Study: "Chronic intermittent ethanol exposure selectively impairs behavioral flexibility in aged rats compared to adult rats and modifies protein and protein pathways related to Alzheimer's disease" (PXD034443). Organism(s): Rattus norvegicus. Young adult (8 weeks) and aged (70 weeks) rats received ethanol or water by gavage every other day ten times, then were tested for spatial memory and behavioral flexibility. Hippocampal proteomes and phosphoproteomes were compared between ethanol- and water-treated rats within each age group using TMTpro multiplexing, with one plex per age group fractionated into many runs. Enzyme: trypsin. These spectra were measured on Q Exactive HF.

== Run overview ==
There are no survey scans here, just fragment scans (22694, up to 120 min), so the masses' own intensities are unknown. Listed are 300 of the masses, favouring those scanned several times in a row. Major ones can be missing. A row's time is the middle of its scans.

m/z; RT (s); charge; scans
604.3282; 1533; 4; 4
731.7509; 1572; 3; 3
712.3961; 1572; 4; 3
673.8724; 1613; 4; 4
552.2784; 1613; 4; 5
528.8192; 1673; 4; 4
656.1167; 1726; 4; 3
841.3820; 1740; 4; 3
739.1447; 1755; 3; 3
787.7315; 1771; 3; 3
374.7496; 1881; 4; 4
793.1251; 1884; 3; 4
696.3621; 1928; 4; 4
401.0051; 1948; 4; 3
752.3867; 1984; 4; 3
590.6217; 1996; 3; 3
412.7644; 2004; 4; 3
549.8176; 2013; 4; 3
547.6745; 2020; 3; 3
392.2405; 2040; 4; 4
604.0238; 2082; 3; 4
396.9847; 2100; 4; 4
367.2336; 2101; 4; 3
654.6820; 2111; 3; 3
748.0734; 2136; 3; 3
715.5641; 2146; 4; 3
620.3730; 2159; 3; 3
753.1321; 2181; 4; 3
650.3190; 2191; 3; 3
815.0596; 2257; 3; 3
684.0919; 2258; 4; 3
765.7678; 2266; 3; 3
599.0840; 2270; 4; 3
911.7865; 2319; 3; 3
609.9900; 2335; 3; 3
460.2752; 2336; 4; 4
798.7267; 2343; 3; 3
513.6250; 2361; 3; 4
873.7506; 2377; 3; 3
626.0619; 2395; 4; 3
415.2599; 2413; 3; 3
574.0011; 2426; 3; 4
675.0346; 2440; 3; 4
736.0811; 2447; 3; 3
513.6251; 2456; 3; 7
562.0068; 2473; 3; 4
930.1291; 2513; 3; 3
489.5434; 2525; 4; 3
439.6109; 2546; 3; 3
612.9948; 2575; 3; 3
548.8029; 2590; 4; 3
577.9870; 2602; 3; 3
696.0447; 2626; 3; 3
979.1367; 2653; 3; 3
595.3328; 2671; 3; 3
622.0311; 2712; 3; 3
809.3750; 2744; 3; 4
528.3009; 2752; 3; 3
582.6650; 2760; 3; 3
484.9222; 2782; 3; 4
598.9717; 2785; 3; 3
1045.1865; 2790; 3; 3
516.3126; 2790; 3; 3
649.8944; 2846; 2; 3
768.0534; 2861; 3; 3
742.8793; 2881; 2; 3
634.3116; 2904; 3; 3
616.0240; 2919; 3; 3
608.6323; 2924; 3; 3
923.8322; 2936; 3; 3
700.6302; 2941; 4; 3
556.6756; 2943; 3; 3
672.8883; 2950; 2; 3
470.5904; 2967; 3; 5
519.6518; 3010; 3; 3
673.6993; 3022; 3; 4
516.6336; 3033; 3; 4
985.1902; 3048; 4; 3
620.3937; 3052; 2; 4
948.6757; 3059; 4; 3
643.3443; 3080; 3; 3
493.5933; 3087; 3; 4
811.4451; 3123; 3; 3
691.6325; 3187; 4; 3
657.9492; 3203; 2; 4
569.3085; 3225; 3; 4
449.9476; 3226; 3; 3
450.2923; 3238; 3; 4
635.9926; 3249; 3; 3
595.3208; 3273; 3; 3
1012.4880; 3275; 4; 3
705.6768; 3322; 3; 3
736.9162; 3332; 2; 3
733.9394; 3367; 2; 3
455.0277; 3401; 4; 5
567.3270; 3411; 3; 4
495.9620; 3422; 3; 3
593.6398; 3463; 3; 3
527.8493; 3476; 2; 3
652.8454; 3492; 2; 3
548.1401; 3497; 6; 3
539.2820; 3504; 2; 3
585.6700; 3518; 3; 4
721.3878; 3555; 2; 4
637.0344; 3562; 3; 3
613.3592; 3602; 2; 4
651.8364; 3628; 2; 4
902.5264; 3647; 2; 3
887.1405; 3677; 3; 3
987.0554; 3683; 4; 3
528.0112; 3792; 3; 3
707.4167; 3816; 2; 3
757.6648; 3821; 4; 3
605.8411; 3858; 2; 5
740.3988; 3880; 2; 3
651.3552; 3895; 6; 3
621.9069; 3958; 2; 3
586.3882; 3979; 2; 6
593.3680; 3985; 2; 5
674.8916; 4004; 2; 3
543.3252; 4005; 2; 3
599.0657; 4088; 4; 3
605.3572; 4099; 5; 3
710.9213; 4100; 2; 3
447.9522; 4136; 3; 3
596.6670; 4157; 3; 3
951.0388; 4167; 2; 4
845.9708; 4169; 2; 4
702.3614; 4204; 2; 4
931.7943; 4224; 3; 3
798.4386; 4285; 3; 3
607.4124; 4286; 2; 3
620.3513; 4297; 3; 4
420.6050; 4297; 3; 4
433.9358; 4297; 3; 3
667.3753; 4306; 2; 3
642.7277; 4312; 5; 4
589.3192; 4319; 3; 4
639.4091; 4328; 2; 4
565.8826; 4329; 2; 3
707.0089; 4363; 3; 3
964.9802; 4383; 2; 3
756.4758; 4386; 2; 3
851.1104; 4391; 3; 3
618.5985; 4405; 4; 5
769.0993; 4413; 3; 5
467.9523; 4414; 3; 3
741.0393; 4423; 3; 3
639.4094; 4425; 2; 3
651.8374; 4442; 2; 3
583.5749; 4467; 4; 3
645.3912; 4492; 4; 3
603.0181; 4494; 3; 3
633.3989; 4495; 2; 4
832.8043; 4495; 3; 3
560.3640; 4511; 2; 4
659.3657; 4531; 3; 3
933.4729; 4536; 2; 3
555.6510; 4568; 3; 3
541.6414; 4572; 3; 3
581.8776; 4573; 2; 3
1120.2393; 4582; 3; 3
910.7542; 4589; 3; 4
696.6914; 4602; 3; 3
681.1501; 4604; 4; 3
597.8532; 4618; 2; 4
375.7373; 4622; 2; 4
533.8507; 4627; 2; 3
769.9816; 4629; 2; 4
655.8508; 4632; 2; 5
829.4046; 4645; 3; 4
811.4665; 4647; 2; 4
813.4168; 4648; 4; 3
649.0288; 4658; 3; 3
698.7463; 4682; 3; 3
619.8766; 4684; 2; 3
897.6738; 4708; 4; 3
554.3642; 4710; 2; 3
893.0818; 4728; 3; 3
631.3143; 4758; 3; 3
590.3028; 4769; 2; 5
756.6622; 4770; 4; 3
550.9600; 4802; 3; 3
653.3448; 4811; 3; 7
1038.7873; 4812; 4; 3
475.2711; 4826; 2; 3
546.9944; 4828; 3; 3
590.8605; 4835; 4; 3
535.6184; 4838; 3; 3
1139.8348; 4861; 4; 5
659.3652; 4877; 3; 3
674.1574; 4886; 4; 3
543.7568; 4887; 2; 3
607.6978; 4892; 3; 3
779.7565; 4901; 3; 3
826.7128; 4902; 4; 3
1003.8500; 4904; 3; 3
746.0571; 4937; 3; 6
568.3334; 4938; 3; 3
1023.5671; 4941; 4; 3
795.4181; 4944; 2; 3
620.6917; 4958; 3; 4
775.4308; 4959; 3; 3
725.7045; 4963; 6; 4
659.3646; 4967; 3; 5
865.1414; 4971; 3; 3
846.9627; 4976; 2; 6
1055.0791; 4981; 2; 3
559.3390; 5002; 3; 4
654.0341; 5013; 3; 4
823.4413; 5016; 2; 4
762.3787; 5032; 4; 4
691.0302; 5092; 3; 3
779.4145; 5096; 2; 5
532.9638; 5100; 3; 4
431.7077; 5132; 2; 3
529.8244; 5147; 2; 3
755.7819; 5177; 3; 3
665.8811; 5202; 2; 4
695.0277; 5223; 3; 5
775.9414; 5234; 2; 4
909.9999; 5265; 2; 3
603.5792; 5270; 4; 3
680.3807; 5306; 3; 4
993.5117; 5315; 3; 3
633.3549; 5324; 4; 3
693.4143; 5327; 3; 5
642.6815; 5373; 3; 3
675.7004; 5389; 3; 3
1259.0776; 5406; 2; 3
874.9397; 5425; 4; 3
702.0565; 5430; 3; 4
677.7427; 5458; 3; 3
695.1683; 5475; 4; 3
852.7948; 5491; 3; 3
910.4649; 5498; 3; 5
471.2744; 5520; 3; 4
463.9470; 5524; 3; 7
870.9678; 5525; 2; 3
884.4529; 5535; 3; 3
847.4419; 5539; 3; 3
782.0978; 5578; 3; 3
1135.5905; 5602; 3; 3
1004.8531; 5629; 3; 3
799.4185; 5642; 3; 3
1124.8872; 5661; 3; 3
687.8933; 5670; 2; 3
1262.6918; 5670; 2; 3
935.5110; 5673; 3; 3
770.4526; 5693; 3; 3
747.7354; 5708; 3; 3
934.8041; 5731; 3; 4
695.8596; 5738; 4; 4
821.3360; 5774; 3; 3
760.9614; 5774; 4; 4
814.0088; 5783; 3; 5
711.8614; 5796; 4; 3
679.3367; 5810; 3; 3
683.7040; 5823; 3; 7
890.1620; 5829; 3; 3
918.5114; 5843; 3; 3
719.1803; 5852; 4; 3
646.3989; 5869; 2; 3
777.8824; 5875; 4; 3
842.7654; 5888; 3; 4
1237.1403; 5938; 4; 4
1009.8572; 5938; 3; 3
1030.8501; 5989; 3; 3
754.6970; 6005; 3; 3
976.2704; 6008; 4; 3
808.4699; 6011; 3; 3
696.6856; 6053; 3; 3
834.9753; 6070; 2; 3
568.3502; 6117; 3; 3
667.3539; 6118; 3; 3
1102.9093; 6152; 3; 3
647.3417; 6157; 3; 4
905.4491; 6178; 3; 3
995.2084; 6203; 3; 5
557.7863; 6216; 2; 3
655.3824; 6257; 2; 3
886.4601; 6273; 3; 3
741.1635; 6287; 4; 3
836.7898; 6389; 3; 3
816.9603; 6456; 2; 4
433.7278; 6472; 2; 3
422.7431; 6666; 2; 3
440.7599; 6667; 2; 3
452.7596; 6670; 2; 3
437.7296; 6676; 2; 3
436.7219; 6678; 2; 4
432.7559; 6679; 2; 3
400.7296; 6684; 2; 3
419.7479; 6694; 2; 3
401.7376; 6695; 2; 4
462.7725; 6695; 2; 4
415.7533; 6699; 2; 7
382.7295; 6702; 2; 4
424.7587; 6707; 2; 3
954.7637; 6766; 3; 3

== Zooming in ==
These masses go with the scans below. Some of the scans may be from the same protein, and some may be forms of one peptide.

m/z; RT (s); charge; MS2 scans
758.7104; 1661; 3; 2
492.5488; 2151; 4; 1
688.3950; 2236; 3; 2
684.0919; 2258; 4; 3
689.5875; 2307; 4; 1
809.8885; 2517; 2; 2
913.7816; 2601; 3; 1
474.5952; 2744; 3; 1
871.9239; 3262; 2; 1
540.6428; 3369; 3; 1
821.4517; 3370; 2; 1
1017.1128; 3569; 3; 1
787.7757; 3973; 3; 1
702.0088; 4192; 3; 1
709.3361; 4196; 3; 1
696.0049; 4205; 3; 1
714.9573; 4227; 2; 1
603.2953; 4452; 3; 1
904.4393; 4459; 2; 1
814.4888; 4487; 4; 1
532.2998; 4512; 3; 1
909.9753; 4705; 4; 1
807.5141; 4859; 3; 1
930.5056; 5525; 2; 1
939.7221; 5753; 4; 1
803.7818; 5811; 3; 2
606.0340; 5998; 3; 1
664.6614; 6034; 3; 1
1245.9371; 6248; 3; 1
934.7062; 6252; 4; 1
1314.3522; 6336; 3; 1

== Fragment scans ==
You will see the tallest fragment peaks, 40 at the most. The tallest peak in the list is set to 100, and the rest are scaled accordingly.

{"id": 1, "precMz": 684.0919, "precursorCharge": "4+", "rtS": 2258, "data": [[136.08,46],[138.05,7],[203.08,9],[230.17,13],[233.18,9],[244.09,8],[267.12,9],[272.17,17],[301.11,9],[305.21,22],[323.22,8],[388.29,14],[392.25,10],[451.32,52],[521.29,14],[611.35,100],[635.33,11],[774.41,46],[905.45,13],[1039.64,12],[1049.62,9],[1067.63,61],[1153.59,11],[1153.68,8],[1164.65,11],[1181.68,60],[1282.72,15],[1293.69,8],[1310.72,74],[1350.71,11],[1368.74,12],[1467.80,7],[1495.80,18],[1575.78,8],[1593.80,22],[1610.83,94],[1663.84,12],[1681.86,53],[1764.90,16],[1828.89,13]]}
Leading candidate: [TMTpro]-SENK[TMTpro]NEGQDAM[Oxidation]MYC[Carbamidomethyl]K[TMTpro]
How sure: 0.95
From: Neuroplastin (Nptn, P97546)
Identified fragments:
m/z 136.08: imm Y
m/z 244.09: internal-EN
m/z 301.11: internal-NEG
m/z 305.21: intact tag
m/z 392.25: b1
m/z 451.32: y1
m/z 521.29: b2
m/z 611.35: y2
m/z 635.33: b3
m/z 774.41: y3
m/z 905.45: y4
m/z 1039.64: a4
m/z 1049.62: b4-18
m/z 1067.63: b4
m/z 1153.68: a5
m/z 1164.65: b5-17
m/z 1181.68: b5
m/z 1282.72: a6
m/z 1293.69: b6-17
m/z 1310.72: b6
m/z 1350.71: b7-17
m/z 1467.80: a8
m/z 1495.80: b8
m/z 1593.80: b9-17
m/z 1610.83: b9
m/z 1663.84: b10-18
m/z 1681.86: b10
m/z 1764.90: b11-64
m/z 1828.89: b11

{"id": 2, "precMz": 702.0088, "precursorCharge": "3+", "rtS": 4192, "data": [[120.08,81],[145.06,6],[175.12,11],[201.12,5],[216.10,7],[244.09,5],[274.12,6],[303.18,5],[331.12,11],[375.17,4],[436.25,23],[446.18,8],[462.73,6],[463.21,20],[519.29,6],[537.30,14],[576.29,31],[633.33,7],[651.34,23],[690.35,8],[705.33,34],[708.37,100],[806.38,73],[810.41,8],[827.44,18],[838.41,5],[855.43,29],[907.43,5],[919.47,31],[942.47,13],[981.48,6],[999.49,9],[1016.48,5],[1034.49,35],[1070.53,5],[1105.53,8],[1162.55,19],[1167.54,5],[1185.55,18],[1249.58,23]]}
Leading candidate: [TMTpro]-MTNGFSGADLTEIC[Carbamidomethyl]QR
How sure: 0.99
From: Transitional endoplasmic reticulum ATPase (Vcp, P46462)
Identified fragments:
m/z 120.08: imm F
m/z 145.06: internal-SG
m/z 175.12: y1
m/z 216.10: internal-TN
m/z 244.09: internal-GAD
m/z 303.18: y2
m/z 331.12: internal-SGAD
m/z 436.25: b1
m/z 446.18: y3-17
m/z 463.21: y3
m/z 519.29: b2-18
m/z 537.30: b2
m/z 576.29: y4
m/z 633.33: b3-18
m/z 651.34: b3
m/z 690.35: b4-18
m/z 705.33: y5
m/z 708.37: b4
m/z 806.38: y6
m/z 827.44: a5
m/z 838.41: b5-17
m/z 855.43: b5
m/z 919.47: y7
m/z 942.47: b6
m/z 981.48: b7-18
m/z 999.49: b7
m/z 1016.48: y8-18
m/z 1034.49: y8
m/z 1070.53: b8
m/z 1105.53: y9
m/z 1162.55: y10
m/z 1167.54: b9-18
m/z 1185.55: b9
m/z 1249.58: y11

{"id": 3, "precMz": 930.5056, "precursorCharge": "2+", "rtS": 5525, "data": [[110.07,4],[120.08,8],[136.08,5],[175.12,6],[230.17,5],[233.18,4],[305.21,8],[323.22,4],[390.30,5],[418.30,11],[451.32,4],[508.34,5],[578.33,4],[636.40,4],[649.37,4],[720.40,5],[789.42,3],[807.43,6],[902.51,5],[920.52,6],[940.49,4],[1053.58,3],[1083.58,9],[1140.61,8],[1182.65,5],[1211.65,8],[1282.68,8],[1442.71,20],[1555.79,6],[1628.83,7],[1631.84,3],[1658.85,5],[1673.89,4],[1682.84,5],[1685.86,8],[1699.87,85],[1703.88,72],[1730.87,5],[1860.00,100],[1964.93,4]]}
Leading candidate: [TMTpro]-LC[Carbamidomethyl]AASLYVLGTMTR
How sure: 0.99
From: Mitochondrial fission process protein 1 (Mtfp1, A0ABK0M5K9)
Identified fragments:
m/z 136.08: imm Y
m/z 175.12: y1
m/z 305.21: intact tag
m/z 390.30: a1
m/z 418.30: b1
m/z 578.33: b2
m/z 649.37: b3
m/z 720.40: b4
m/z 789.42: b5-18
m/z 807.43: b5
m/z 902.51: b6-18
m/z 920.52: b6
m/z 940.49: y8
m/z 1053.58: y9
m/z 1083.58: b7
m/z 1140.61: y10
m/z 1182.65: b8
m/z 1211.65: y11
m/z 1282.68: y12
m/z 1442.71: y13
m/z 1860.00: prec

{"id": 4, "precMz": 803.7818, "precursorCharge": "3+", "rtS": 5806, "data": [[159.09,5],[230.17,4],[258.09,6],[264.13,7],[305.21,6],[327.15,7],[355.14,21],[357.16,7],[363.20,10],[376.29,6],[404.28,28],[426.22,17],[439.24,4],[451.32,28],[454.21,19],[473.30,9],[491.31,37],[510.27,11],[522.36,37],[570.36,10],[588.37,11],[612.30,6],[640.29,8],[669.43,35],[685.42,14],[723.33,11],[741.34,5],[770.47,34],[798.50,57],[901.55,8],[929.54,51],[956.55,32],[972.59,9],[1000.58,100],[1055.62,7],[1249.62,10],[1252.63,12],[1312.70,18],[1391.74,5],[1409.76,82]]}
Leading candidate: [TMTpro]-VSPPLMAPPC[Carbamidomethyl]VWTFAK[TMTpro]
How sure: 0.99
From: GOLD domain-containing protein (Tmed8, A0ABK0M1P8)
Identified fragments:
m/z 159.09: imm W
m/z 258.09: internal-PC[Carbamidomethyl]
m/z 305.21: intact tag
m/z 355.14: internal-PPC[Carbamidomethyl]
m/z 357.16: internal-PC[Carbamidomethyl]V
m/z 376.29: a1
m/z 404.28: b1
m/z 439.24: internal-PPLM
m/z 451.32: y1
m/z 454.21: internal-PPC[Carbamidomethyl]V
m/z 473.30: b2-18
m/z 491.31: b2
m/z 510.27: internal-PPLMA
m/z 522.36: y2
m/z 570.36: b3-18
m/z 588.37: b3
m/z 640.29: internal-PPC[Carbamidomethyl]VW
m/z 669.43: y3
m/z 685.42: b4
m/z 741.34: internal-PPC[Carbamidomethyl]VWT
m/z 770.47: y4
m/z 798.50: b5
m/z 901.55: a6
m/z 929.54: b6
m/z 956.55: y5
m/z 972.59: a7
m/z 1000.58: b7
m/z 1055.62: y6
m/z 1312.70: y8
m/z 1391.74: y9-18
m/z 1409.76: y9

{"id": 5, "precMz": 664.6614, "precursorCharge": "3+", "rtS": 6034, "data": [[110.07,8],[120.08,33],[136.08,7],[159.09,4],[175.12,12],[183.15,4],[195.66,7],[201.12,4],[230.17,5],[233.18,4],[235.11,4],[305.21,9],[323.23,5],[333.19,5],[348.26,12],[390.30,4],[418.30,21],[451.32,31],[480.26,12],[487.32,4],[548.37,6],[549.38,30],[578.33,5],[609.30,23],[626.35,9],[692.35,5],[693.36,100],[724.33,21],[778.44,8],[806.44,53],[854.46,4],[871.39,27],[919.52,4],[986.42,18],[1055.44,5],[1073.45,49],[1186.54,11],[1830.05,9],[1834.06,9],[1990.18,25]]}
Leading candidate: [TMTpro]-IC[Carbamidomethyl]DLLSDFDEFSAR
How sure: 0.99
From: Adenylosuccinate synthetase (Adss1, A0A8I6G9X7)
Identified fragments:
m/z 120.08: imm F
m/z 175.12: y1
m/z 201.12: internal-LS
m/z 235.11: internal-FS
m/z 305.21: intact tag
m/z 333.19: y3
m/z 390.30: a1
m/z 418.30: b1
m/z 480.26: y4
m/z 578.33: b2
m/z 609.30: y5
m/z 693.36: b3
m/z 724.33: y6
m/z 778.44: a4
m/z 806.44: b4
m/z 871.39: y7
m/z 919.52: b5
m/z 986.42: y8
m/z 1055.44: y9-18
m/z 1073.45: y9
m/z 1186.54: y10

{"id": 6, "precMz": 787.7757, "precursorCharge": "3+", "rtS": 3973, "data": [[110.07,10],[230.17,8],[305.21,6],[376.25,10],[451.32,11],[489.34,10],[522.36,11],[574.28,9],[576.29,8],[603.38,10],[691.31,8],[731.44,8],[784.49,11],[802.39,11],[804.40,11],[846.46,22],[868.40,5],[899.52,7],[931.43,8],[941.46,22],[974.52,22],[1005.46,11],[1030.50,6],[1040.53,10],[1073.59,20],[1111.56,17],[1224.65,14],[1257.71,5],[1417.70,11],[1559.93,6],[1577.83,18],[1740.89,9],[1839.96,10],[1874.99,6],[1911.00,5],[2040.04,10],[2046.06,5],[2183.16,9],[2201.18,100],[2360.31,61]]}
Leading candidate: [TMTpro]-N[Ammonia-loss]GDLDEVK[TMTpro]DYVAK[TMTpro]
How sure: 0.70
From: Myotrophin (Mtpn, P62775), if the peptide is right
Identified fragments:
m/z 305.21: intact tag
m/z 451.32: y1
m/z 522.36: y2
m/z 574.28: b3
m/z 784.49: y4
m/z 802.39: b5
m/z 899.52: y5
m/z 931.43: b6
m/z 1030.50: b7
m/z 1559.93: y8
m/z 1577.83: b9
m/z 1740.89: b10
m/z 1839.96: b11
m/z 1911.00: b12

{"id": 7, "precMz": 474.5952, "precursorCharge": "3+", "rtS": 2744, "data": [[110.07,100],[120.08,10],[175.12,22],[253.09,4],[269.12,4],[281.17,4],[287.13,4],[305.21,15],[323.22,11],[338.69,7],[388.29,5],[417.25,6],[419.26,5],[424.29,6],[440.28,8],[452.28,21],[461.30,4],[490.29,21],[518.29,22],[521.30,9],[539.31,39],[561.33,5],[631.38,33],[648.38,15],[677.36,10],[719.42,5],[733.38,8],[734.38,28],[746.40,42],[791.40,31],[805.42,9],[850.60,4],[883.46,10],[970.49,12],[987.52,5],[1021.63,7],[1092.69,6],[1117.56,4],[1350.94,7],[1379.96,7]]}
Leading candidate: [TMTpro]-FSHDLTLER
How sure: 0.99
From: Zinc finger CCCH domain-containing protein 15 (Zc3h15, Q6U6G5)
Identified fragments:
m/z 110.07: imm H
m/z 120.08: imm F
m/z 175.12: y1
m/z 253.09: internal-HD
m/z 287.13: y2-17
m/z 305.21: intact tag
m/z 338.69: b3^2
m/z 417.25: y3
m/z 424.29: a1
m/z 452.28: b1
m/z 518.29: y4
m/z 521.30: b2-18
m/z 539.31: b2
m/z 631.38: y5
m/z 648.38: a3
m/z 746.40: y6
m/z 791.40: b4
m/z 883.46: y7
m/z 970.49: y8
m/z 987.52: b6-18

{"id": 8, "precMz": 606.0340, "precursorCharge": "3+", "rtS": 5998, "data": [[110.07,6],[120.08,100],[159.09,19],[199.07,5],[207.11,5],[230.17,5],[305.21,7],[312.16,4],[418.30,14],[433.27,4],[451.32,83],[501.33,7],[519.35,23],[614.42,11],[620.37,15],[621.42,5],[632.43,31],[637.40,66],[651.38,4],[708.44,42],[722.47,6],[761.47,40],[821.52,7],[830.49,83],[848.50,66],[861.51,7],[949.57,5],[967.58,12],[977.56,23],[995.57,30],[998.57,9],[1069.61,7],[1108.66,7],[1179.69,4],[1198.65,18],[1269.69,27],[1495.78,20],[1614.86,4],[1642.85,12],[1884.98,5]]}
Leading candidate: [TMTpro]-ITLESFLAWK[TMTpro]
How sure: 0.99
From: Zinc finger CCCH domain-containing protein 15 (Zc3h15, Q6U6G5)
Identified fragments:
m/z 120.08: imm F
m/z 159.09: imm W
m/z 305.21: intact tag
m/z 418.30: b1
m/z 451.32: y1
m/z 501.33: b2-18
m/z 519.35: b2
m/z 614.42: b3-18
m/z 620.37: y2-17
m/z 632.43: b3
m/z 637.40: y2
m/z 708.44: y3
m/z 761.47: b4
m/z 821.52: y4
m/z 830.49: b5-18
m/z 848.50: b5
m/z 967.58: a6
m/z 977.56: b6-18
m/z 995.57: b6
m/z 1108.66: b7
m/z 1179.69: b8
Likely co-fragmented peptide: [TMTpro]-QFAPIHAEAPEFIEMSVEQEILVTGIK[TMTpro], 6+, precursor 606.67. Ions: y3 621.42, b3 651.38, y4 722.47, b5 861.51, b6 998.57, b7 1069.61, b8 1198.65, b9 1269.69, b11 1495.78, b12 1642.85, b14 1884.98

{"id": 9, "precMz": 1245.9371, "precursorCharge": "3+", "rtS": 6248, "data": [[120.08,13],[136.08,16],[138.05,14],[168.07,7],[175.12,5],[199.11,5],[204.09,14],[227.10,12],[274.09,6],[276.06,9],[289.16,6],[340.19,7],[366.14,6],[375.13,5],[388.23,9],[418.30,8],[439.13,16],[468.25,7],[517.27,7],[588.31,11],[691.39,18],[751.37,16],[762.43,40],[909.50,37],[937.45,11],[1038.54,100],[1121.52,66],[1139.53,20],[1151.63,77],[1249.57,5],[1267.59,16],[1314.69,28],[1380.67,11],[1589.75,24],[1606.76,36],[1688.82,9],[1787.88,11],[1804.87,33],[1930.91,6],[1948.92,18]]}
Leading candidate: [TMTpro]-LTGDAFELYC[Carbamidomethyl]DVVGSPTPEIQW[Oxidation]WYAEVNR
How sure: 0.70
From: Neuroplastin (Nptn, P97546), if the peptide is right
Identified fragments:
m/z 120.08: imm F
m/z 136.08: imm Y
m/z 175.12: y1
m/z 199.11: internal-PT
m/z 227.10: internal-PE
m/z 276.06: internal-C[Carbamidomethyl]D
m/z 289.16: y2
m/z 340.19: internal-PEI
m/z 375.13: internal-C[Carbamidomethyl]DV
m/z 388.23: y3
m/z 418.30: b1
m/z 439.13: internal-YC[Carbamidomethyl]D
m/z 468.25: internal-PEIQ
m/z 517.27: y4
m/z 588.31: y5
m/z 691.39: b4
m/z 751.37: y6
m/z 762.43: b5
m/z 909.50: b6
m/z 937.45: y7
m/z 1038.54: b7
m/z 1121.52: y8-18
m/z 1139.53: y8
m/z 1151.63: b8
m/z 1249.57: y9-18
m/z 1267.59: y9
m/z 1314.69: b9
m/z 1380.67: y10
m/z 1589.75: b11
m/z 1606.76: y12
m/z 1688.82: b12
m/z 1787.88: b13
m/z 1804.87: y14
m/z 1930.91: y16-18
m/z 1948.92: y16

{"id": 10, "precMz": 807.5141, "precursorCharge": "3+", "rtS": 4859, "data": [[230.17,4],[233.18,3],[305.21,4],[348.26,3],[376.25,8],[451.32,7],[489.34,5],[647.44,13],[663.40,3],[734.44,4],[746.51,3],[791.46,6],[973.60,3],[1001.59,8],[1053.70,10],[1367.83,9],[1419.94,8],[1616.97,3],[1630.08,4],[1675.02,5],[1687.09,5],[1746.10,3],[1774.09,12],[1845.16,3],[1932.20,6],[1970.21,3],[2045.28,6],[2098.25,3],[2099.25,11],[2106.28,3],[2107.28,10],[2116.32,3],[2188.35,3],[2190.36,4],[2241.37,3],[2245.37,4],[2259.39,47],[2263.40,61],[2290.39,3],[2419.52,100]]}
Leading candidate: [TMTpro]-ALSSAGPIPIRPPIVPVK[TMTpro]
How sure: 0.99
From: MTSS I-BAR domain containing 2 (Mtss2, D4A3S6)
Identified fragments:
m/z 305.21: intact tag
m/z 348.26: a1
m/z 376.25: b1
m/z 451.32: y1
m/z 489.34: b2
m/z 647.44: y3
m/z 663.40: b4
m/z 734.44: b5
m/z 746.51: y4
m/z 791.46: b6
m/z 973.60: a8
m/z 1001.59: b8
m/z 1053.70: y7
m/z 1367.83: b11
m/z 1419.94: y10
m/z 1630.08: y12
m/z 1675.02: b14
m/z 1687.09: y13
m/z 1746.10: a15
m/z 1774.09: b15
m/z 1845.16: y15
m/z 1932.20: y16
m/z 1970.21: b17
m/z 2045.28: y17

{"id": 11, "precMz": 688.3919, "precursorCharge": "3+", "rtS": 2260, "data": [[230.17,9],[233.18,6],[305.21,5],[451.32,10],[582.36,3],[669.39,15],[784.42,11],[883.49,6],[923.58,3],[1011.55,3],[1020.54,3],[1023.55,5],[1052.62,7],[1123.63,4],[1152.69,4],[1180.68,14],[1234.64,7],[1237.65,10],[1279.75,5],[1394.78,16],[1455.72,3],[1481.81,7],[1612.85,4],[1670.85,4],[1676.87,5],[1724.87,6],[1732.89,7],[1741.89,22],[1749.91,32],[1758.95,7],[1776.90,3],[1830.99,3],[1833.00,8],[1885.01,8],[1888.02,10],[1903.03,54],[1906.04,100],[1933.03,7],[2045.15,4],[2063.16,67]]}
Leading candidate: [TMTpro]-GK[TMTpro]EEQVDSMK[TMTpro]
How sure: 0.99
From: Kinectin 1 (Ktn1, A0A8I6A4W2)
Identified fragments:
m/z 305.21: intact tag
m/z 451.32: y1
m/z 582.36: y2
m/z 669.39: y3
m/z 784.42: y4
m/z 883.49: y5
m/z 923.58: b3
m/z 1011.55: y6
m/z 1052.62: b4
m/z 1152.69: a5
m/z 1180.68: b5
m/z 1279.75: b6
m/z 1394.78: b7
m/z 1481.81: b8
m/z 1612.85: b9
m/z 2063.16: prec

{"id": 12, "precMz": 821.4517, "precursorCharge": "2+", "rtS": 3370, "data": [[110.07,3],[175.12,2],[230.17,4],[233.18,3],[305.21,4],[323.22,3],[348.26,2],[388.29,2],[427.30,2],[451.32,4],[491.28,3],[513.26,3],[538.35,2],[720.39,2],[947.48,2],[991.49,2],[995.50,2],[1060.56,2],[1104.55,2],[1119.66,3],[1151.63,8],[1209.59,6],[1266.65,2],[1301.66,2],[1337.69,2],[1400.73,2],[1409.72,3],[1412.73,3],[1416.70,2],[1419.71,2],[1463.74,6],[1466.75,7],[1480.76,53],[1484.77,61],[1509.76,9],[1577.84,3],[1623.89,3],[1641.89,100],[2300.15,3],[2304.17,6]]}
Leading candidate: [TMTpro]-ADLYSVESK[TMTpro] + a sodium ion in place of a proton (+21.982 Da) (site open)
How sure: 0.40
From: Omega-amidase NIT2 (Nit2, Q497B0), if the peptide is right
Identified fragments:
m/z 305.21: intact tag
m/z 348.26: a1
m/z 451.32: y1
m/z 491.28: b2
m/z 538.35: y2
m/z 1104.55: b7
m/z 1151.63: y7
m/z 1266.65: y8
m/z 1641.89: prec

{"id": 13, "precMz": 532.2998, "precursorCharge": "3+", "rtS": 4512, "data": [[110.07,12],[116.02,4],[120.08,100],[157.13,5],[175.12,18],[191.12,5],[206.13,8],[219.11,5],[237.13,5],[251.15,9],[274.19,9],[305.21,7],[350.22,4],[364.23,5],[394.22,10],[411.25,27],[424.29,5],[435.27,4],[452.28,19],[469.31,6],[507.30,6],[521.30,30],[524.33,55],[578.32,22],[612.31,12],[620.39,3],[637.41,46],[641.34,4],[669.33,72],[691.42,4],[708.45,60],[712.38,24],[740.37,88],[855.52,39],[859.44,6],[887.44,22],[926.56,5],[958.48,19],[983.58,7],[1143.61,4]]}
Leading candidate: [TMTpro]-FC[Carbamidomethyl]GAFAILHVR
How sure: 0.99
From: RCG40012, isoform CRA_a (Pgm2l1, A6I6M0)
Identified fragments:
m/z 110.07: imm H
m/z 120.08: imm F
m/z 175.12: y1
m/z 191.12: internal-AF-28
m/z 206.13: y3^2
m/z 219.11: internal-AF
m/z 237.13: internal-HV
m/z 251.15: internal-LH
m/z 274.19: y2
m/z 305.21: intact tag
m/z 350.22: internal-LHV
m/z 364.23: internal-ILH
m/z 394.22: y3-17
m/z 411.25: y3
m/z 424.29: a1
m/z 435.27: internal-AILH
m/z 452.28: b1
m/z 507.30: y4-17
m/z 524.33: y4
m/z 612.31: b2
m/z 620.39: y5-17
m/z 637.41: y5
m/z 641.34: a3
m/z 669.33: b3
m/z 691.42: y6-17
m/z 708.45: y6
m/z 712.38: a4
m/z 740.37: b4
m/z 855.52: y7
m/z 859.44: a5
m/z 887.44: b5
m/z 926.56: y8
m/z 958.48: b6
m/z 983.58: y9
m/z 1143.61: y10

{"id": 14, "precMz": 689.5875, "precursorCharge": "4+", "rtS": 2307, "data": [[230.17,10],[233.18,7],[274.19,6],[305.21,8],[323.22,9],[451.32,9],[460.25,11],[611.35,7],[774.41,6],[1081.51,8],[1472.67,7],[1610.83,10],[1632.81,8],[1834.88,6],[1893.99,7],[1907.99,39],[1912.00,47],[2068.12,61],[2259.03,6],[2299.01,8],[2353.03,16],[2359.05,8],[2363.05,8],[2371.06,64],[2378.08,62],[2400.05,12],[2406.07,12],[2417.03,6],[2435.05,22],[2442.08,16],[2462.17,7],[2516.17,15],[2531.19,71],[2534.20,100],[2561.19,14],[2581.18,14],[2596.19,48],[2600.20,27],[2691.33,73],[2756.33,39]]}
Leading candidate: [TMTpro]-SENK[TMTpro]NEGQDAMM[Oxidation]YC[Carbamidomethyl]K[TMTpro] + a sodium ion in place of a proton (+21.982 Da) (site open)
How sure: 0.35
Competing matches: [TMTpro]-SENK[TMTpro]NEGQDAM[Oxidation]MYC[Carbamidomethyl]K[TMTpro] and a sodium ion in place of a proton (+21.982 Da), position not fixed by the fragments, probability 0.05
The site of the modification is ambiguous.
From: Neuroplastin (Nptn, P97546), if the peptide is right
Identified fragments (best match):
m/z 305.21: intact tag
m/z 451.32: y1
m/z 611.35: y2
m/z 774.41: y3
m/z 1632.81: b9
m/z 1834.88: b11

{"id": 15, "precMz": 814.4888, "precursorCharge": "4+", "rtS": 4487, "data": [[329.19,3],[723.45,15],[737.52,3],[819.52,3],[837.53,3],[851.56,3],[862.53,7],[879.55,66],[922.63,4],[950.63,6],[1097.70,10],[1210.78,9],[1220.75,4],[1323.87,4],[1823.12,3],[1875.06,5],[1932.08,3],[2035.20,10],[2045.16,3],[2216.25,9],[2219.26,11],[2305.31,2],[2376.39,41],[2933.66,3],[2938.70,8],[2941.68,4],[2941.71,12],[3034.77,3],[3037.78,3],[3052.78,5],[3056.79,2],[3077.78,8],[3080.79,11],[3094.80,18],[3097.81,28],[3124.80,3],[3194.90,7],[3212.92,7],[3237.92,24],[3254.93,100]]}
Leading candidate: [TMTpro]-K[TMTpro]NVFIIGATNRPDIIDPAILRPGR
How sure: 0.99
From: Transitional endoplasmic reticulum ATPase (Vcp, P46462)
Identified fragments:
m/z 329.19: y3
m/z 737.52: b1
m/z 851.56: b2
m/z 862.53: y8-17
m/z 879.55: y8
m/z 922.63: a3
m/z 950.63: b3
m/z 1097.70: b4
m/z 1210.78: b5
m/z 1220.75: y11
m/z 1323.87: b6
m/z 1823.12: b11
m/z 1875.06: y17
m/z 1932.08: y18
m/z 2035.20: b13
m/z 2045.16: y19
m/z 2305.31: y21
m/z 2376.39: b16
m/z 3254.93: prec

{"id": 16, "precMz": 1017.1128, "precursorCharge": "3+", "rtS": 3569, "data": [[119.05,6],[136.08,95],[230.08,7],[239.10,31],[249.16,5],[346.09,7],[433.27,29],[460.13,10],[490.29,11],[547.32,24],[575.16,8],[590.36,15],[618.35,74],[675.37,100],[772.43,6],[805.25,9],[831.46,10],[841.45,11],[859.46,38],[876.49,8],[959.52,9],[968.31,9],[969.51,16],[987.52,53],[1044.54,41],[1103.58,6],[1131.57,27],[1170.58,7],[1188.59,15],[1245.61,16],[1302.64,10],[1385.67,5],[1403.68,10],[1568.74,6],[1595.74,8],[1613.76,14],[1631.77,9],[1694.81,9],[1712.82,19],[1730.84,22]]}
Leading candidate: [TMTpro]-QGGAGPSQGSGGGTGGNVYTEDNDDDLYG
How sure: 0.99
From: Transitional endoplasmic reticulum ATPase (Vcp, P46462)
Identified fragments:
m/z 136.08: imm Y
m/z 230.08: internal-DN
m/z 239.10: y2
m/z 346.09: internal-DDD
m/z 433.27: b1
m/z 460.13: internal-DNDD
m/z 490.29: b2
m/z 547.32: b3
m/z 590.36: a4
m/z 618.35: b4
m/z 675.37: b5
m/z 772.43: b6
m/z 831.46: a7
m/z 841.45: b7-18
m/z 859.46: b7
m/z 959.52: a8
m/z 969.51: b8-18
m/z 987.52: b8
m/z 1044.54: b9
m/z 1103.58: a10
m/z 1131.57: b10
m/z 1170.58: b11-18
m/z 1188.59: b11
m/z 1245.61: b12
m/z 1302.64: b13
m/z 1385.67: b14-18
m/z 1403.68: b14
m/z 1613.76: b17-18
m/z 1631.77: b17
m/z 1712.82: b18-18
m/z 1730.84: b18

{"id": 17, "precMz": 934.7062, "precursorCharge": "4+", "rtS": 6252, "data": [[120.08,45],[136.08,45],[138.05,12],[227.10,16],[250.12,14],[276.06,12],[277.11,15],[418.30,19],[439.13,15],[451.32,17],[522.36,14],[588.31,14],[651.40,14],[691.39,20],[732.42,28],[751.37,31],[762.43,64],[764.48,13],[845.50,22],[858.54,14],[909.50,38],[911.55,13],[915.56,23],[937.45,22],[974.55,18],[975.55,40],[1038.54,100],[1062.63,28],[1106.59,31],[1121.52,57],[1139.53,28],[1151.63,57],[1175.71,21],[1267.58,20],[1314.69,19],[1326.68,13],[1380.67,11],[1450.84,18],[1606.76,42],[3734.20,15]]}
Leading candidate: [TMTpro]-LTGDAFELYC[Carbamidomethyl]DVVGSPTPEIQW[Oxidation]WYAEVNR
How sure: 0.75
From: Neuroplastin (Nptn, P97546), if the peptide is right
Identified fragments:
m/z 120.08: imm F
m/z 136.08: imm Y
m/z 227.10: internal-PE
m/z 276.06: internal-C[Carbamidomethyl]D
m/z 418.30: b1
m/z 439.13: internal-YC[Carbamidomethyl]D
m/z 588.31: y5
m/z 691.39: b4
m/z 751.37: y6
m/z 762.43: b5
m/z 909.50: b6
m/z 937.45: y7
m/z 1038.54: b7
m/z 1121.52: y8-18
m/z 1139.53: y8
m/z 1151.63: b8
m/z 1267.58: y9
m/z 1314.69: b9
m/z 1380.67: y10
m/z 1606.76: y12

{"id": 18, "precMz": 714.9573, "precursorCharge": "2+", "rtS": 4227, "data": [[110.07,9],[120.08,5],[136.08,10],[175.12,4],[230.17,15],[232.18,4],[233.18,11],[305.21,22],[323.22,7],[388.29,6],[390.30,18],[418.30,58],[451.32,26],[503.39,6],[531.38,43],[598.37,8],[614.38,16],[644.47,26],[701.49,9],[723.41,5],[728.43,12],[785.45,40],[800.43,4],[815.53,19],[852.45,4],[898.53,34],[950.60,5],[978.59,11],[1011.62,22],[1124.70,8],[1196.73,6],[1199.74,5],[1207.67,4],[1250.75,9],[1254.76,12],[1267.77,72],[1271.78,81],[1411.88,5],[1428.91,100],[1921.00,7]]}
Leading candidate: [TMTpro]-LILGNYK[TMTpro]
How sure: 0.99
From: Long-chain-fatty-acid--CoA ligase 4 (Acsl4, O35547)
Identified fragments:
m/z 136.08: imm Y
m/z 305.21: intact tag
m/z 390.30: a1
m/z 418.30: b1
m/z 451.32: y1
m/z 503.39: a2
m/z 531.38: b2
m/z 614.38: y2
m/z 644.47: b3
m/z 701.49: b4
m/z 728.43: y3
m/z 785.45: y4
m/z 815.53: b5
m/z 898.53: y5
m/z 950.60: a6
m/z 978.59: b6
m/z 1011.62: y6
m/z 1428.91: prec

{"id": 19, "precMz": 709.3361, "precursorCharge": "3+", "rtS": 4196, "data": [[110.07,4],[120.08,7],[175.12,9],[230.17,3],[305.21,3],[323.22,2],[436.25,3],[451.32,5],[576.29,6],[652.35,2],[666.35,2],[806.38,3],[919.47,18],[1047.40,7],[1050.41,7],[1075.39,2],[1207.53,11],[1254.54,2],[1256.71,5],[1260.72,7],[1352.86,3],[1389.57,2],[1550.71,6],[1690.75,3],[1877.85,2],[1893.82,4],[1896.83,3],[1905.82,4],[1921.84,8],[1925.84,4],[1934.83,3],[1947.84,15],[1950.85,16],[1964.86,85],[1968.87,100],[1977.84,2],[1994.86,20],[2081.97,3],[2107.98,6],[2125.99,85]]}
Leading candidate: [TMTpro]-MTNGFSGADLTEIC[Carbamidomethyl]QR + a sodium ion in place of a proton (+21.982 Da) (site open)
How sure: 0.40
From: Transitional endoplasmic reticulum ATPase (Vcp, P46462), if the peptide is right
Identified fragments:
m/z 120.08: imm F
m/z 175.12: y1
m/z 305.21: intact tag
m/z 436.25: b1
m/z 576.29: y4
m/z 806.38: y6
m/z 919.47: y7
m/z 1207.53: b9
m/z 1254.54: y11-17
m/z 1550.71: b12
m/z 1690.75: y15
m/z 2125.99: prec

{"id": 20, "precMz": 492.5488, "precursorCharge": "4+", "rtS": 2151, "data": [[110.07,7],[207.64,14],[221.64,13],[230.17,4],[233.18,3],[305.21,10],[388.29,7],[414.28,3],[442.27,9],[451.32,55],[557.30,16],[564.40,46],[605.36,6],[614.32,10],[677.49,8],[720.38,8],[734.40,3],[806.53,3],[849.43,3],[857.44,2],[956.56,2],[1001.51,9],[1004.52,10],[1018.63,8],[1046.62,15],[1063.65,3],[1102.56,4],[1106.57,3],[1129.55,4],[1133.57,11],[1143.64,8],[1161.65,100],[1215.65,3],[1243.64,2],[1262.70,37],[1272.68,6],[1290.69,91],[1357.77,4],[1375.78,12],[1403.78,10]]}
Leading candidate: [TMTpro]-HDGK[TMTpro]DEIIK[TMTpro]
How sure: 0.99
From: Cytoplasmic FMR1-interacting protein (Cyfip1, A0ABK0LKV3)
Identified fragments:
m/z 110.07: imm H
m/z 221.64: b1^2
m/z 305.21: intact tag
m/z 414.28: a1
m/z 442.27: b1
m/z 451.32: y1
m/z 557.30: b2
m/z 564.40: y2
m/z 605.36: internal-DGK[TMTpro]
m/z 614.32: b3
m/z 677.49: y3
m/z 720.38: internal-DGK[TMTpro]D
m/z 734.40: internal-GK[TMTpro]DE
m/z 806.53: y4
m/z 1018.63: a4
m/z 1046.62: b4
m/z 1143.64: b5-18
m/z 1161.65: b5
m/z 1262.70: a6
m/z 1272.68: b6-18
m/z 1290.69: b6
m/z 1375.78: a7
m/z 1403.78: b7

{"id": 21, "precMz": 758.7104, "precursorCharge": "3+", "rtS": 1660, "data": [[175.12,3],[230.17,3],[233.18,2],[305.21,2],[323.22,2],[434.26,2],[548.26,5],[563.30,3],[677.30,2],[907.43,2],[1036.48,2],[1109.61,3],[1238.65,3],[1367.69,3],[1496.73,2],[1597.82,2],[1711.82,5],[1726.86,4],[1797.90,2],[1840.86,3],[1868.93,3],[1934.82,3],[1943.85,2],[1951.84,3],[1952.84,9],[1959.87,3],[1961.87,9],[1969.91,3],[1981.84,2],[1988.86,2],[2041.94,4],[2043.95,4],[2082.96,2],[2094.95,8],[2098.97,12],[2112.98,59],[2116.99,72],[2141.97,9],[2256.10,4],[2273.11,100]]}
Leading candidate: [TMTpro]-EESQEEEK[TMTpro]EAAAC[Carbamidomethyl]R
How sure: 0.90
From: Anoctamin (Ano10, A0ABK0LE79)
Identified fragments:
m/z 175.12: y1
m/z 305.21: intact tag
m/z 434.26: b1
m/z 548.26: y5
m/z 563.30: b2
m/z 677.30: y6
m/z 907.43: b5
m/z 1036.48: b6
m/z 1109.61: y7
m/z 1238.65: y8
m/z 1367.69: y9
m/z 1496.73: y10
m/z 1597.82: b8
m/z 1711.82: y12
m/z 1726.86: b9
m/z 1797.90: b10
m/z 1840.86: y13
m/z 1868.93: b11

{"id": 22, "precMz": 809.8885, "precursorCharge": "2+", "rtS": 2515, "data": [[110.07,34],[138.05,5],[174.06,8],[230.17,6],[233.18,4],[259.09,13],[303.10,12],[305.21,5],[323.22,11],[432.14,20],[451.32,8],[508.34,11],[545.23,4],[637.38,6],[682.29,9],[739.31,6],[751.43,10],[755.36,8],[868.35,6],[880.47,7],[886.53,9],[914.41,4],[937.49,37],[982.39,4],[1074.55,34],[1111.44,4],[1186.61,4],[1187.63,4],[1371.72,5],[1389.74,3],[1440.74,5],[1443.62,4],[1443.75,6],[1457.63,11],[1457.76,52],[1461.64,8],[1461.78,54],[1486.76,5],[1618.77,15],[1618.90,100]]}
Leading candidate: [Acetyl]-MEELHGENEGK[TMTpro]
How sure: 0.99
From: Transcription elongation factor A like 3 (Tceal6, M0RBL8)
Identified fragments:
m/z 110.07: imm H
m/z 174.06: b1
m/z 303.10: b2
m/z 305.21: intact tag
m/z 432.14: b3
m/z 451.32: y1
m/z 508.34: y2
m/z 545.23: b4
m/z 637.38: y3
m/z 682.29: b5
m/z 739.31: b6
m/z 751.43: y4
m/z 868.35: b7
m/z 880.47: y5
m/z 937.49: y6
m/z 982.39: b8
m/z 1074.55: y7
m/z 1111.44: b9
m/z 1187.63: y8
m/z 1618.77: prec

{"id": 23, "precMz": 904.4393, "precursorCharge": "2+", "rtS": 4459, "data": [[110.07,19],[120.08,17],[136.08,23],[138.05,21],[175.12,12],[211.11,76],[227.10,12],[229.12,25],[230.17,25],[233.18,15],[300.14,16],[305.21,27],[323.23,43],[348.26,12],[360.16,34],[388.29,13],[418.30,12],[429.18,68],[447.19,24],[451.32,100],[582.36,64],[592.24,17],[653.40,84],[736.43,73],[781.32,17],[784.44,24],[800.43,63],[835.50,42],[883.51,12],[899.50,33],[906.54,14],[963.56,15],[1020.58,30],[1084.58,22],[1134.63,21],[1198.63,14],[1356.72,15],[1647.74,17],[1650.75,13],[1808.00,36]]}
Leading candidate: [Acetyl]-SVMSYNGGAVM[Oxidation]AMK[TMTpro]
How sure: 0.99
From: Proteasome subunit beta type-3 (Psmb3, P40112)
Identified fragments:
m/z 136.08: imm Y
m/z 211.11: b2-18
m/z 229.12: b2
m/z 305.21: intact tag
m/z 360.16: b3
m/z 429.18: b4-18
m/z 447.19: b4
m/z 451.32: y1
m/z 582.36: y2
m/z 592.24: b5-18
m/z 653.40: y3
m/z 736.43: y4-64
m/z 781.32: b7
m/z 800.43: y4
m/z 835.50: y5-64
m/z 899.50: y5
m/z 906.54: y6-64
m/z 963.56: y7-64
m/z 1020.58: y8-64
m/z 1084.58: y8
m/z 1134.63: y9-64
m/z 1198.63: y9

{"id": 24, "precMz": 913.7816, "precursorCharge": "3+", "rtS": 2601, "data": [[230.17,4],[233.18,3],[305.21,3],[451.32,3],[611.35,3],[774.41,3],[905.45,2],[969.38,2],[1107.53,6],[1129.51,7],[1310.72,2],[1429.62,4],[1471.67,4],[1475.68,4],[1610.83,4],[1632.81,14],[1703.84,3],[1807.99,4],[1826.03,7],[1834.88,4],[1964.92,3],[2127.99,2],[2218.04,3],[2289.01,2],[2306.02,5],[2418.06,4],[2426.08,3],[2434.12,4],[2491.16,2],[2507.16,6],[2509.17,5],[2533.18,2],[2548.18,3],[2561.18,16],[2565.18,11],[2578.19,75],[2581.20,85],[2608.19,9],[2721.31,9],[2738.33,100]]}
Leading candidate: no peptide assigned

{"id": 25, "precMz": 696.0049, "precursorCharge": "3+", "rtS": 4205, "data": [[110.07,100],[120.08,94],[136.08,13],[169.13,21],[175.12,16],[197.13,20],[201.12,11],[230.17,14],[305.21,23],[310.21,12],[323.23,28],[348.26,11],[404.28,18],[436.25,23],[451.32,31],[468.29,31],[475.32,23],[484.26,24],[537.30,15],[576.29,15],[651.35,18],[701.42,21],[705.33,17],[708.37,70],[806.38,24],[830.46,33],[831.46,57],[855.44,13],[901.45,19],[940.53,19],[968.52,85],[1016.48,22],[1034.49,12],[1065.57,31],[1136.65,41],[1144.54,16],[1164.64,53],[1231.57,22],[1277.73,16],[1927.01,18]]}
Leading candidate: [TMTpro]-MTNGFSGADLT[Dehydrated]EIC[Carbamidomethyl]QR
How sure: 0.35
Competing matches: [TMTpro]-MTNGFSGAD[Dehydrated]LTEIC[Carbamidomethyl]QR, probability 0.30; [TMTpro]-MTNGFS[Dehydrated]GADLTEIC[Carbamidomethyl]QR, probability 0.05
The site of the modification is ambiguous.
From: Transitional endoplasmic reticulum ATPase (Vcp, P46462), if the peptide is right
Identified fragments (best match):
m/z 120.08: imm F
m/z 175.12: y1
m/z 305.21: intact tag
m/z 436.25: b1
m/z 537.30: b2
m/z 576.29: y4
m/z 651.35: b3
m/z 705.33: y5
m/z 708.37: b4
m/z 855.44: b5
m/z 901.45: y7
m/z 1016.48: y8
m/z 1144.54: y10
m/z 1231.57: y11

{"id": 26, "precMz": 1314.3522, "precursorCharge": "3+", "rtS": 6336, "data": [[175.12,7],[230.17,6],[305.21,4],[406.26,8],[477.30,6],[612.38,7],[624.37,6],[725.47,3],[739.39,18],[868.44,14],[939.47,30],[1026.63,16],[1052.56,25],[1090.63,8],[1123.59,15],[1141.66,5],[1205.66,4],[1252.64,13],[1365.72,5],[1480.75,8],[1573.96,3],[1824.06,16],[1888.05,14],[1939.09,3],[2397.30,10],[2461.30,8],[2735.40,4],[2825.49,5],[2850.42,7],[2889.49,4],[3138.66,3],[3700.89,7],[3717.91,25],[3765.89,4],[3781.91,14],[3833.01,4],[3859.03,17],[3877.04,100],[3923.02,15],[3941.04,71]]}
Leading candidate: [TMTpro]-TAFDEAIAELDTLNEDSYK[TMTpro]DSTLIM[Oxidation]QLLR with an M+1 precursor
How sure: 0.98
From: 14-3-3 protein theta (Ywhaq, P68255)
Identified fragments:
m/z 175.12: y1
m/z 305.21: intact tag
m/z 406.26: b1
m/z 477.30: b2
m/z 612.38: y5-64
m/z 624.37: b3
m/z 725.47: y6-64
m/z 739.39: b4
m/z 868.44: b5
m/z 939.47: b6
m/z 1026.63: y9-64
m/z 1052.56: b7
m/z 1090.63: y9
m/z 1123.59: b8
m/z 1141.66: y10-64
m/z 1205.66: y10
m/z 1252.64: b9
m/z 1365.72: b10
m/z 1480.75: b11
m/z 1573.96: y11-64
m/z 1824.06: y13-64
m/z 1888.05: y13
m/z 1939.09: y14-64
m/z 2735.40: b19
m/z 2850.42: b20

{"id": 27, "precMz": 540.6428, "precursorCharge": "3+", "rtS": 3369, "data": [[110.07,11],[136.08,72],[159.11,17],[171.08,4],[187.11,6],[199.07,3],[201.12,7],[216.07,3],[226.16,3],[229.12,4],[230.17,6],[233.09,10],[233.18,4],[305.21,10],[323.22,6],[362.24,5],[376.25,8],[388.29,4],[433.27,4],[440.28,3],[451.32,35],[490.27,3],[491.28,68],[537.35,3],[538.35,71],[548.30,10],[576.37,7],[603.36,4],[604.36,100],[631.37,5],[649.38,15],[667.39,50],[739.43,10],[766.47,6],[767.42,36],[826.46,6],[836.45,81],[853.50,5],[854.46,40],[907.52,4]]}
Leading candidate: [TMTpro]-ADLYSVESK[TMTpro]
How sure: 0.99
From: Omega-amidase NIT2 (Nit2, Q497B0)
Identified fragments:
m/z 136.08: imm Y
m/z 159.11: internal-SV-28
m/z 187.11: internal-SV
m/z 201.12: internal-DL-28
m/z 226.16: y1^2
m/z 229.12: internal-DL
m/z 305.21: intact tag
m/z 376.25: b1
m/z 451.32: y1
m/z 491.28: b2
m/z 538.35: y2
m/z 576.37: a3
m/z 604.36: b3
m/z 649.38: y3-18
m/z 667.39: y3
m/z 739.43: a4
m/z 766.47: y4
m/z 767.42: b4
m/z 826.46: a5
m/z 836.45: b5-18
m/z 853.50: y5
m/z 854.46: b5

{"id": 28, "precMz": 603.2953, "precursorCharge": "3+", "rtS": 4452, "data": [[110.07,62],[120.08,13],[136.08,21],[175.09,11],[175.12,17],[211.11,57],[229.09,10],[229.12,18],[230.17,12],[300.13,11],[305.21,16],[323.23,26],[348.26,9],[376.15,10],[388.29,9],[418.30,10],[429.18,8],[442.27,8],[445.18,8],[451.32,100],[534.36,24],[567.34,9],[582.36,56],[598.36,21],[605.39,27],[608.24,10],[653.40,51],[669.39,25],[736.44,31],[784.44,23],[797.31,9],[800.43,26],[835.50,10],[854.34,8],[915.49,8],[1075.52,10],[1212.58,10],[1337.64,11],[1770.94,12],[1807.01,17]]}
The same neutral mass as scan 23, at another charge and at about the same time. A modification may sit on another residue here, which would move the fragments between the two sites. Recurring here: that scan's b2, y1, y2 and y3.
Leading candidate: [Acetyl]-SVM[Oxidation]SYNGGAVMAMK[TMTpro]
How sure: 0.99
From: Proteasome subunit beta type-3 (Psmb3, P40112)
Identified fragments:
m/z 136.08: imm Y
m/z 211.11: b2-18
m/z 229.09: internal-NGG
m/z 229.12: b2
m/z 300.13: internal-NGGA
m/z 305.21: intact tag
m/z 376.15: b3
m/z 445.18: b4-18
m/z 451.32: y1
m/z 582.36: y2
m/z 608.24: b5-18
m/z 653.40: y3
m/z 784.44: y4
m/z 797.31: b7
m/z 854.34: b8

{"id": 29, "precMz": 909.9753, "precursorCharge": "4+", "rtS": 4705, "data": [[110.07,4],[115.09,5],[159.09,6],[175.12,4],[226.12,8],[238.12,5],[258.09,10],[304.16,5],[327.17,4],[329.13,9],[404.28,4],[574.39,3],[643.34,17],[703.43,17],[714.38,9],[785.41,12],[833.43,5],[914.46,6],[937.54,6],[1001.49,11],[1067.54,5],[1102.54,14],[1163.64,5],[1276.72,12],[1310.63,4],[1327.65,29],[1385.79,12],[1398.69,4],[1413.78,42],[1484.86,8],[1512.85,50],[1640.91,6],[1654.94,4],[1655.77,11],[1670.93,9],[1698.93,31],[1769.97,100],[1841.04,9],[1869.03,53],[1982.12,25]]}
Leading candidate: [TMTpro]-VAVEPHPELHVWAVLPC[Carbamidomethyl]APQTSEAAPLEER
How sure: 0.99
From: Iron-sulfur cluster assembly factor IBA57, mitochondrial (Iba57, D4ADG2)
Identified fragments:
m/z 110.07: imm H
m/z 159.09: imm W
m/z 175.12: y1
m/z 226.12: internal-PQ
m/z 258.09: internal-PC[Carbamidomethyl]
m/z 304.16: y2
m/z 327.17: internal-PQT
m/z 329.13: internal-PC[Carbamidomethyl]A
m/z 404.28: b1
m/z 574.39: b3
m/z 643.34: y5
m/z 703.43: b4
m/z 714.38: y6
m/z 785.41: y7
m/z 914.46: y8
m/z 937.54: b6
m/z 1001.49: y9
m/z 1102.54: y10
m/z 1163.64: b8
m/z 1276.72: b9
m/z 1310.63: y12-17
m/z 1327.65: y12
m/z 1385.79: a10
m/z 1398.69: y13
m/z 1413.78: b10
m/z 1484.86: a11
m/z 1512.85: b11
m/z 1655.77: y15
m/z 1670.93: a12
m/z 1698.93: b12
m/z 1769.97: b13
m/z 1841.04: a14
m/z 1869.03: b14
m/z 1982.12: b15

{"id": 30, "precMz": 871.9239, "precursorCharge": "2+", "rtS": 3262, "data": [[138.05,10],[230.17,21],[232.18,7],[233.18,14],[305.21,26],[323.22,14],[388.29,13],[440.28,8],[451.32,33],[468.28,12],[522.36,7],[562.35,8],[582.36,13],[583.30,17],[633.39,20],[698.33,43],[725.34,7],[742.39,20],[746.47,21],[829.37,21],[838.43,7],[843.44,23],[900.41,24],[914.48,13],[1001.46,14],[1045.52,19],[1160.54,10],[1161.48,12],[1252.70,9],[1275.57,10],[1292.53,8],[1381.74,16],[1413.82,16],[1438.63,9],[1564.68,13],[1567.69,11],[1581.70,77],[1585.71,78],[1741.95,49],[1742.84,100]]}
Leading candidate: [TMTpro]-YDDMATC[Carbamidomethyl]MK[TMTpro]
How sure: 0.99
From: 14-3-3 protein theta (Ywhaq, P68255)
Identified fragments:
m/z 305.21: intact tag
m/z 440.28: a1
m/z 451.32: y1
m/z 468.28: b1
m/z 582.36: y2
m/z 583.30: b2
m/z 698.33: b3
m/z 742.39: y3
m/z 829.37: b4
m/z 843.44: y4
m/z 900.41: b5
m/z 914.48: y5
m/z 1001.46: b6
m/z 1045.52: y6
m/z 1160.54: y7
m/z 1161.48: b7
m/z 1275.57: y8
m/z 1292.53: b8
m/z 1742.84: prec

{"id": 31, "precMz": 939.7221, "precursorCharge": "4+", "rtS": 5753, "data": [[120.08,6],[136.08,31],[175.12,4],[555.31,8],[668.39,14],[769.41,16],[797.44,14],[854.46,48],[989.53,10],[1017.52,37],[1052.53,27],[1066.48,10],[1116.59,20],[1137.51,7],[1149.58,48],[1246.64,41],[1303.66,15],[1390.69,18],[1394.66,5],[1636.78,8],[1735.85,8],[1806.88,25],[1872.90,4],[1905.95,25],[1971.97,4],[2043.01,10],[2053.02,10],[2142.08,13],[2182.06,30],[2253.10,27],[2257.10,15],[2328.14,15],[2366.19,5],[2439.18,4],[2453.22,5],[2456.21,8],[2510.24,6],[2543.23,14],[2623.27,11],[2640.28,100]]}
Leading candidate: [TMTpro]-SYIEGYVPSQADVAVFEAISGPPPADLC[Carbamidomethyl]HALR with a sodium ion in place of a proton (+21.982 Da); the site is not settled
How sure: 0.90
From: Elongation factor 1-beta (Eef1b2, A6IPG1)
Identified fragments:
m/z 120.08: imm F
m/z 136.08: imm Y
m/z 175.12: y1
m/z 555.31: b2
m/z 668.39: b3
m/z 769.41: y6
m/z 797.44: b4
m/z 854.46: b5
m/z 989.53: a6
m/z 1017.52: b6
m/z 1052.53: y9
m/z 1116.59: b7
m/z 1149.58: y10
m/z 1246.64: y11
m/z 1303.66: y12
m/z 1390.69: y13
m/z 1872.90: y17
m/z 1971.97: y18
m/z 2043.01: y19
m/z 2142.08: y20
m/z 2182.06: b17
m/z 2253.10: b18
m/z 2257.10: y21
m/z 2328.14: y22
m/z 2366.19: b19
m/z 2439.18: y23-17
m/z 2453.22: b20
m/z 2456.21: y23
m/z 2510.24: b21
m/z 2543.23: y24
m/z 2623.27: y25-17
m/z 2640.28: y25

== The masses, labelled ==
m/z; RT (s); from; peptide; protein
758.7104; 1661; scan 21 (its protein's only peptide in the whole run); [TMTpro]-EESQEEEK[TMTpro]EAAAC[Carbamidomethyl]R; Ano10 (rests on one peptide)
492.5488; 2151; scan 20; [TMTpro]-HDGK[TMTpro]DEIIK[TMTpro]; Cyfip1
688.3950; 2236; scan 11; [TMTpro]-GK[TMTpro]EEQVDSMK[TMTpro]; Ktn1
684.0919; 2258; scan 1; [TMTpro]-SENK[TMTpro]NEGQDAM[Oxidation]MYC[Carbamidomethyl]K[TMTpro]; Nptn
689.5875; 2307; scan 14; [TMTpro]-SENK[TMTpro]NEGQDAMM[Oxidation]YC[Carbamidomethyl]K[TMTpro] with a sodium ion in place of a proton (+21.982 Da); the site is not settled (only a guess); Nptn, if the peptide is right
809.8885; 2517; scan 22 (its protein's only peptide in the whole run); [Acetyl]-MEELHGENEGK[TMTpro]; Tceal6 (rests on one peptide)
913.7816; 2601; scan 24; not assigned; -
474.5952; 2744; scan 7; [TMTpro]-FSHDLTLER; Zc3h15
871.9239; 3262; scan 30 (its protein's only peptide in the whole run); [TMTpro]-YDDMATC[Carbamidomethyl]MK[TMTpro]; Ywhaq (rests on one peptide)
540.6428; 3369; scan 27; [TMTpro]-ADLYSVESK[TMTpro]; Nit2
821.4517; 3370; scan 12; [TMTpro]-ADLYSVESK[TMTpro] with a sodium ion in place of a proton (+21.982 Da) (unlocalised) (only a guess); Nit2, if the peptide is right
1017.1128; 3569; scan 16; [TMTpro]-QGGAGPSQGSGGGTGGNVYTEDNDDDLYG; Vcp
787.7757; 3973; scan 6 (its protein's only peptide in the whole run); [TMTpro]-N[Ammonia-loss]GDLDEVK[TMTpro]DYVAK[TMTpro] (uncertain); Mtpn, if the peptide is right (rests on one peptide)
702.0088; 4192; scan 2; [TMTpro]-MTNGFSGADLTEIC[Carbamidomethyl]QR; Vcp
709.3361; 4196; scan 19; [TMTpro]-MTNGFSGADLTEIC[Carbamidomethyl]QR plus a sodium ion in place of a proton (+21.982 Da), site not determined (only a guess); Vcp, if the peptide is right
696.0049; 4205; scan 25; [TMTpro]-MTNGFSGADLT[Dehydrated]EIC[Carbamidomethyl]QR (only a guess); Vcp, if the peptide is right
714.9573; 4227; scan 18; [TMTpro]-LILGNYK[TMTpro]; Acsl4
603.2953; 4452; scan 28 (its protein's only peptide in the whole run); [Acetyl]-SVM[Oxidation]SYNGGAVMAMK[TMTpro]; Psmb3 (rests on one peptide)
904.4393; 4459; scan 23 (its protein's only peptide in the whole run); [Acetyl]-SVMSYNGGAVM[Oxidation]AMK[TMTpro]; Psmb3 (rests on one peptide)
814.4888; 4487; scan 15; [TMTpro]-K[TMTpro]NVFIIGATNRPDIIDPAILRPGR; Vcp
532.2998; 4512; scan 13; [TMTpro]-FC[Carbamidomethyl]GAFAILHVR; Pgm2l1
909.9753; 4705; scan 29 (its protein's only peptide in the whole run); [TMTpro]-VAVEPHPELHVWAVLPC[Carbamidomethyl]APQTSEAAPLEER; Iba57 (rests on one peptide)
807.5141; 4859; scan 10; [TMTpro]-ALSSAGPIPIRPPIVPVK[TMTpro]; Mtss2
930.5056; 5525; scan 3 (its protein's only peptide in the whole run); [TMTpro]-LC[Carbamidomethyl]AASLYVLGTMTR; Mtfp1 (rests on one peptide)
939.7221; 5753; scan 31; [TMTpro]-SYIEGYVPSQADVAVFEAISGPPPADLC[Carbamidomethyl]HALR, carrying a sodium ion in place of a proton (+21.982 Da) at an undetermined site; Eef1b2
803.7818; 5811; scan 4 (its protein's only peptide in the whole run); [TMTpro]-VSPPLMAPPC[Carbamidomethyl]VWTFAK[TMTpro]; Tmed8 (rests on one peptide)
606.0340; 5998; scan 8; [TMTpro]-ITLESFLAWK[TMTpro]; Zc3h15
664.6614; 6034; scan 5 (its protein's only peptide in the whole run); [TMTpro]-IC[Carbamidomethyl]DLLSDFDEFSAR; Adss1 (rests on one peptide)
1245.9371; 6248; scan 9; [TMTpro]-LTGDAFELYC[Carbamidomethyl]DVVGSPTPEIQW[Oxidation]WYAEVNR (uncertain); Nptn, if the peptide is right
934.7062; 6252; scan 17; [TMTpro]-LTGDAFELYC[Carbamidomethyl]DVVGSPTPEIQW[Oxidation]WYAEVNR (uncertain); Nptn, if the peptide is right
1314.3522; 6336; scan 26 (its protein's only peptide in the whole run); [TMTpro]-TAFDEAIAELDTLNEDSYK[TMTpro]DSTLIM[Oxidation]QLLR with an M+1 precursor; Ywhaq (rests on one peptide)

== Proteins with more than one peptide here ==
- Scans 2, 15 and 16: 3 peptides of Transitional endoplasmic reticulum ATPase (Vcp, P46462). These scans cover residues 615-638, 678-693 and 778-806 of its 806 residues. Scans 19 and 25 may belong here too.
- Scans 7 and 8: 2 peptides of Zinc finger CCCH domain-containing protein 15 (Zc3h15, Q6U6G5). These scans cover residues 121-129 and 250-259 of its 426 residues.
- Scans 26 and 30: 2 peptides of 14-3-3 protein theta (Ywhaq, P68255). These scans cover residues 19-27 and 194-222 of its 245 residues.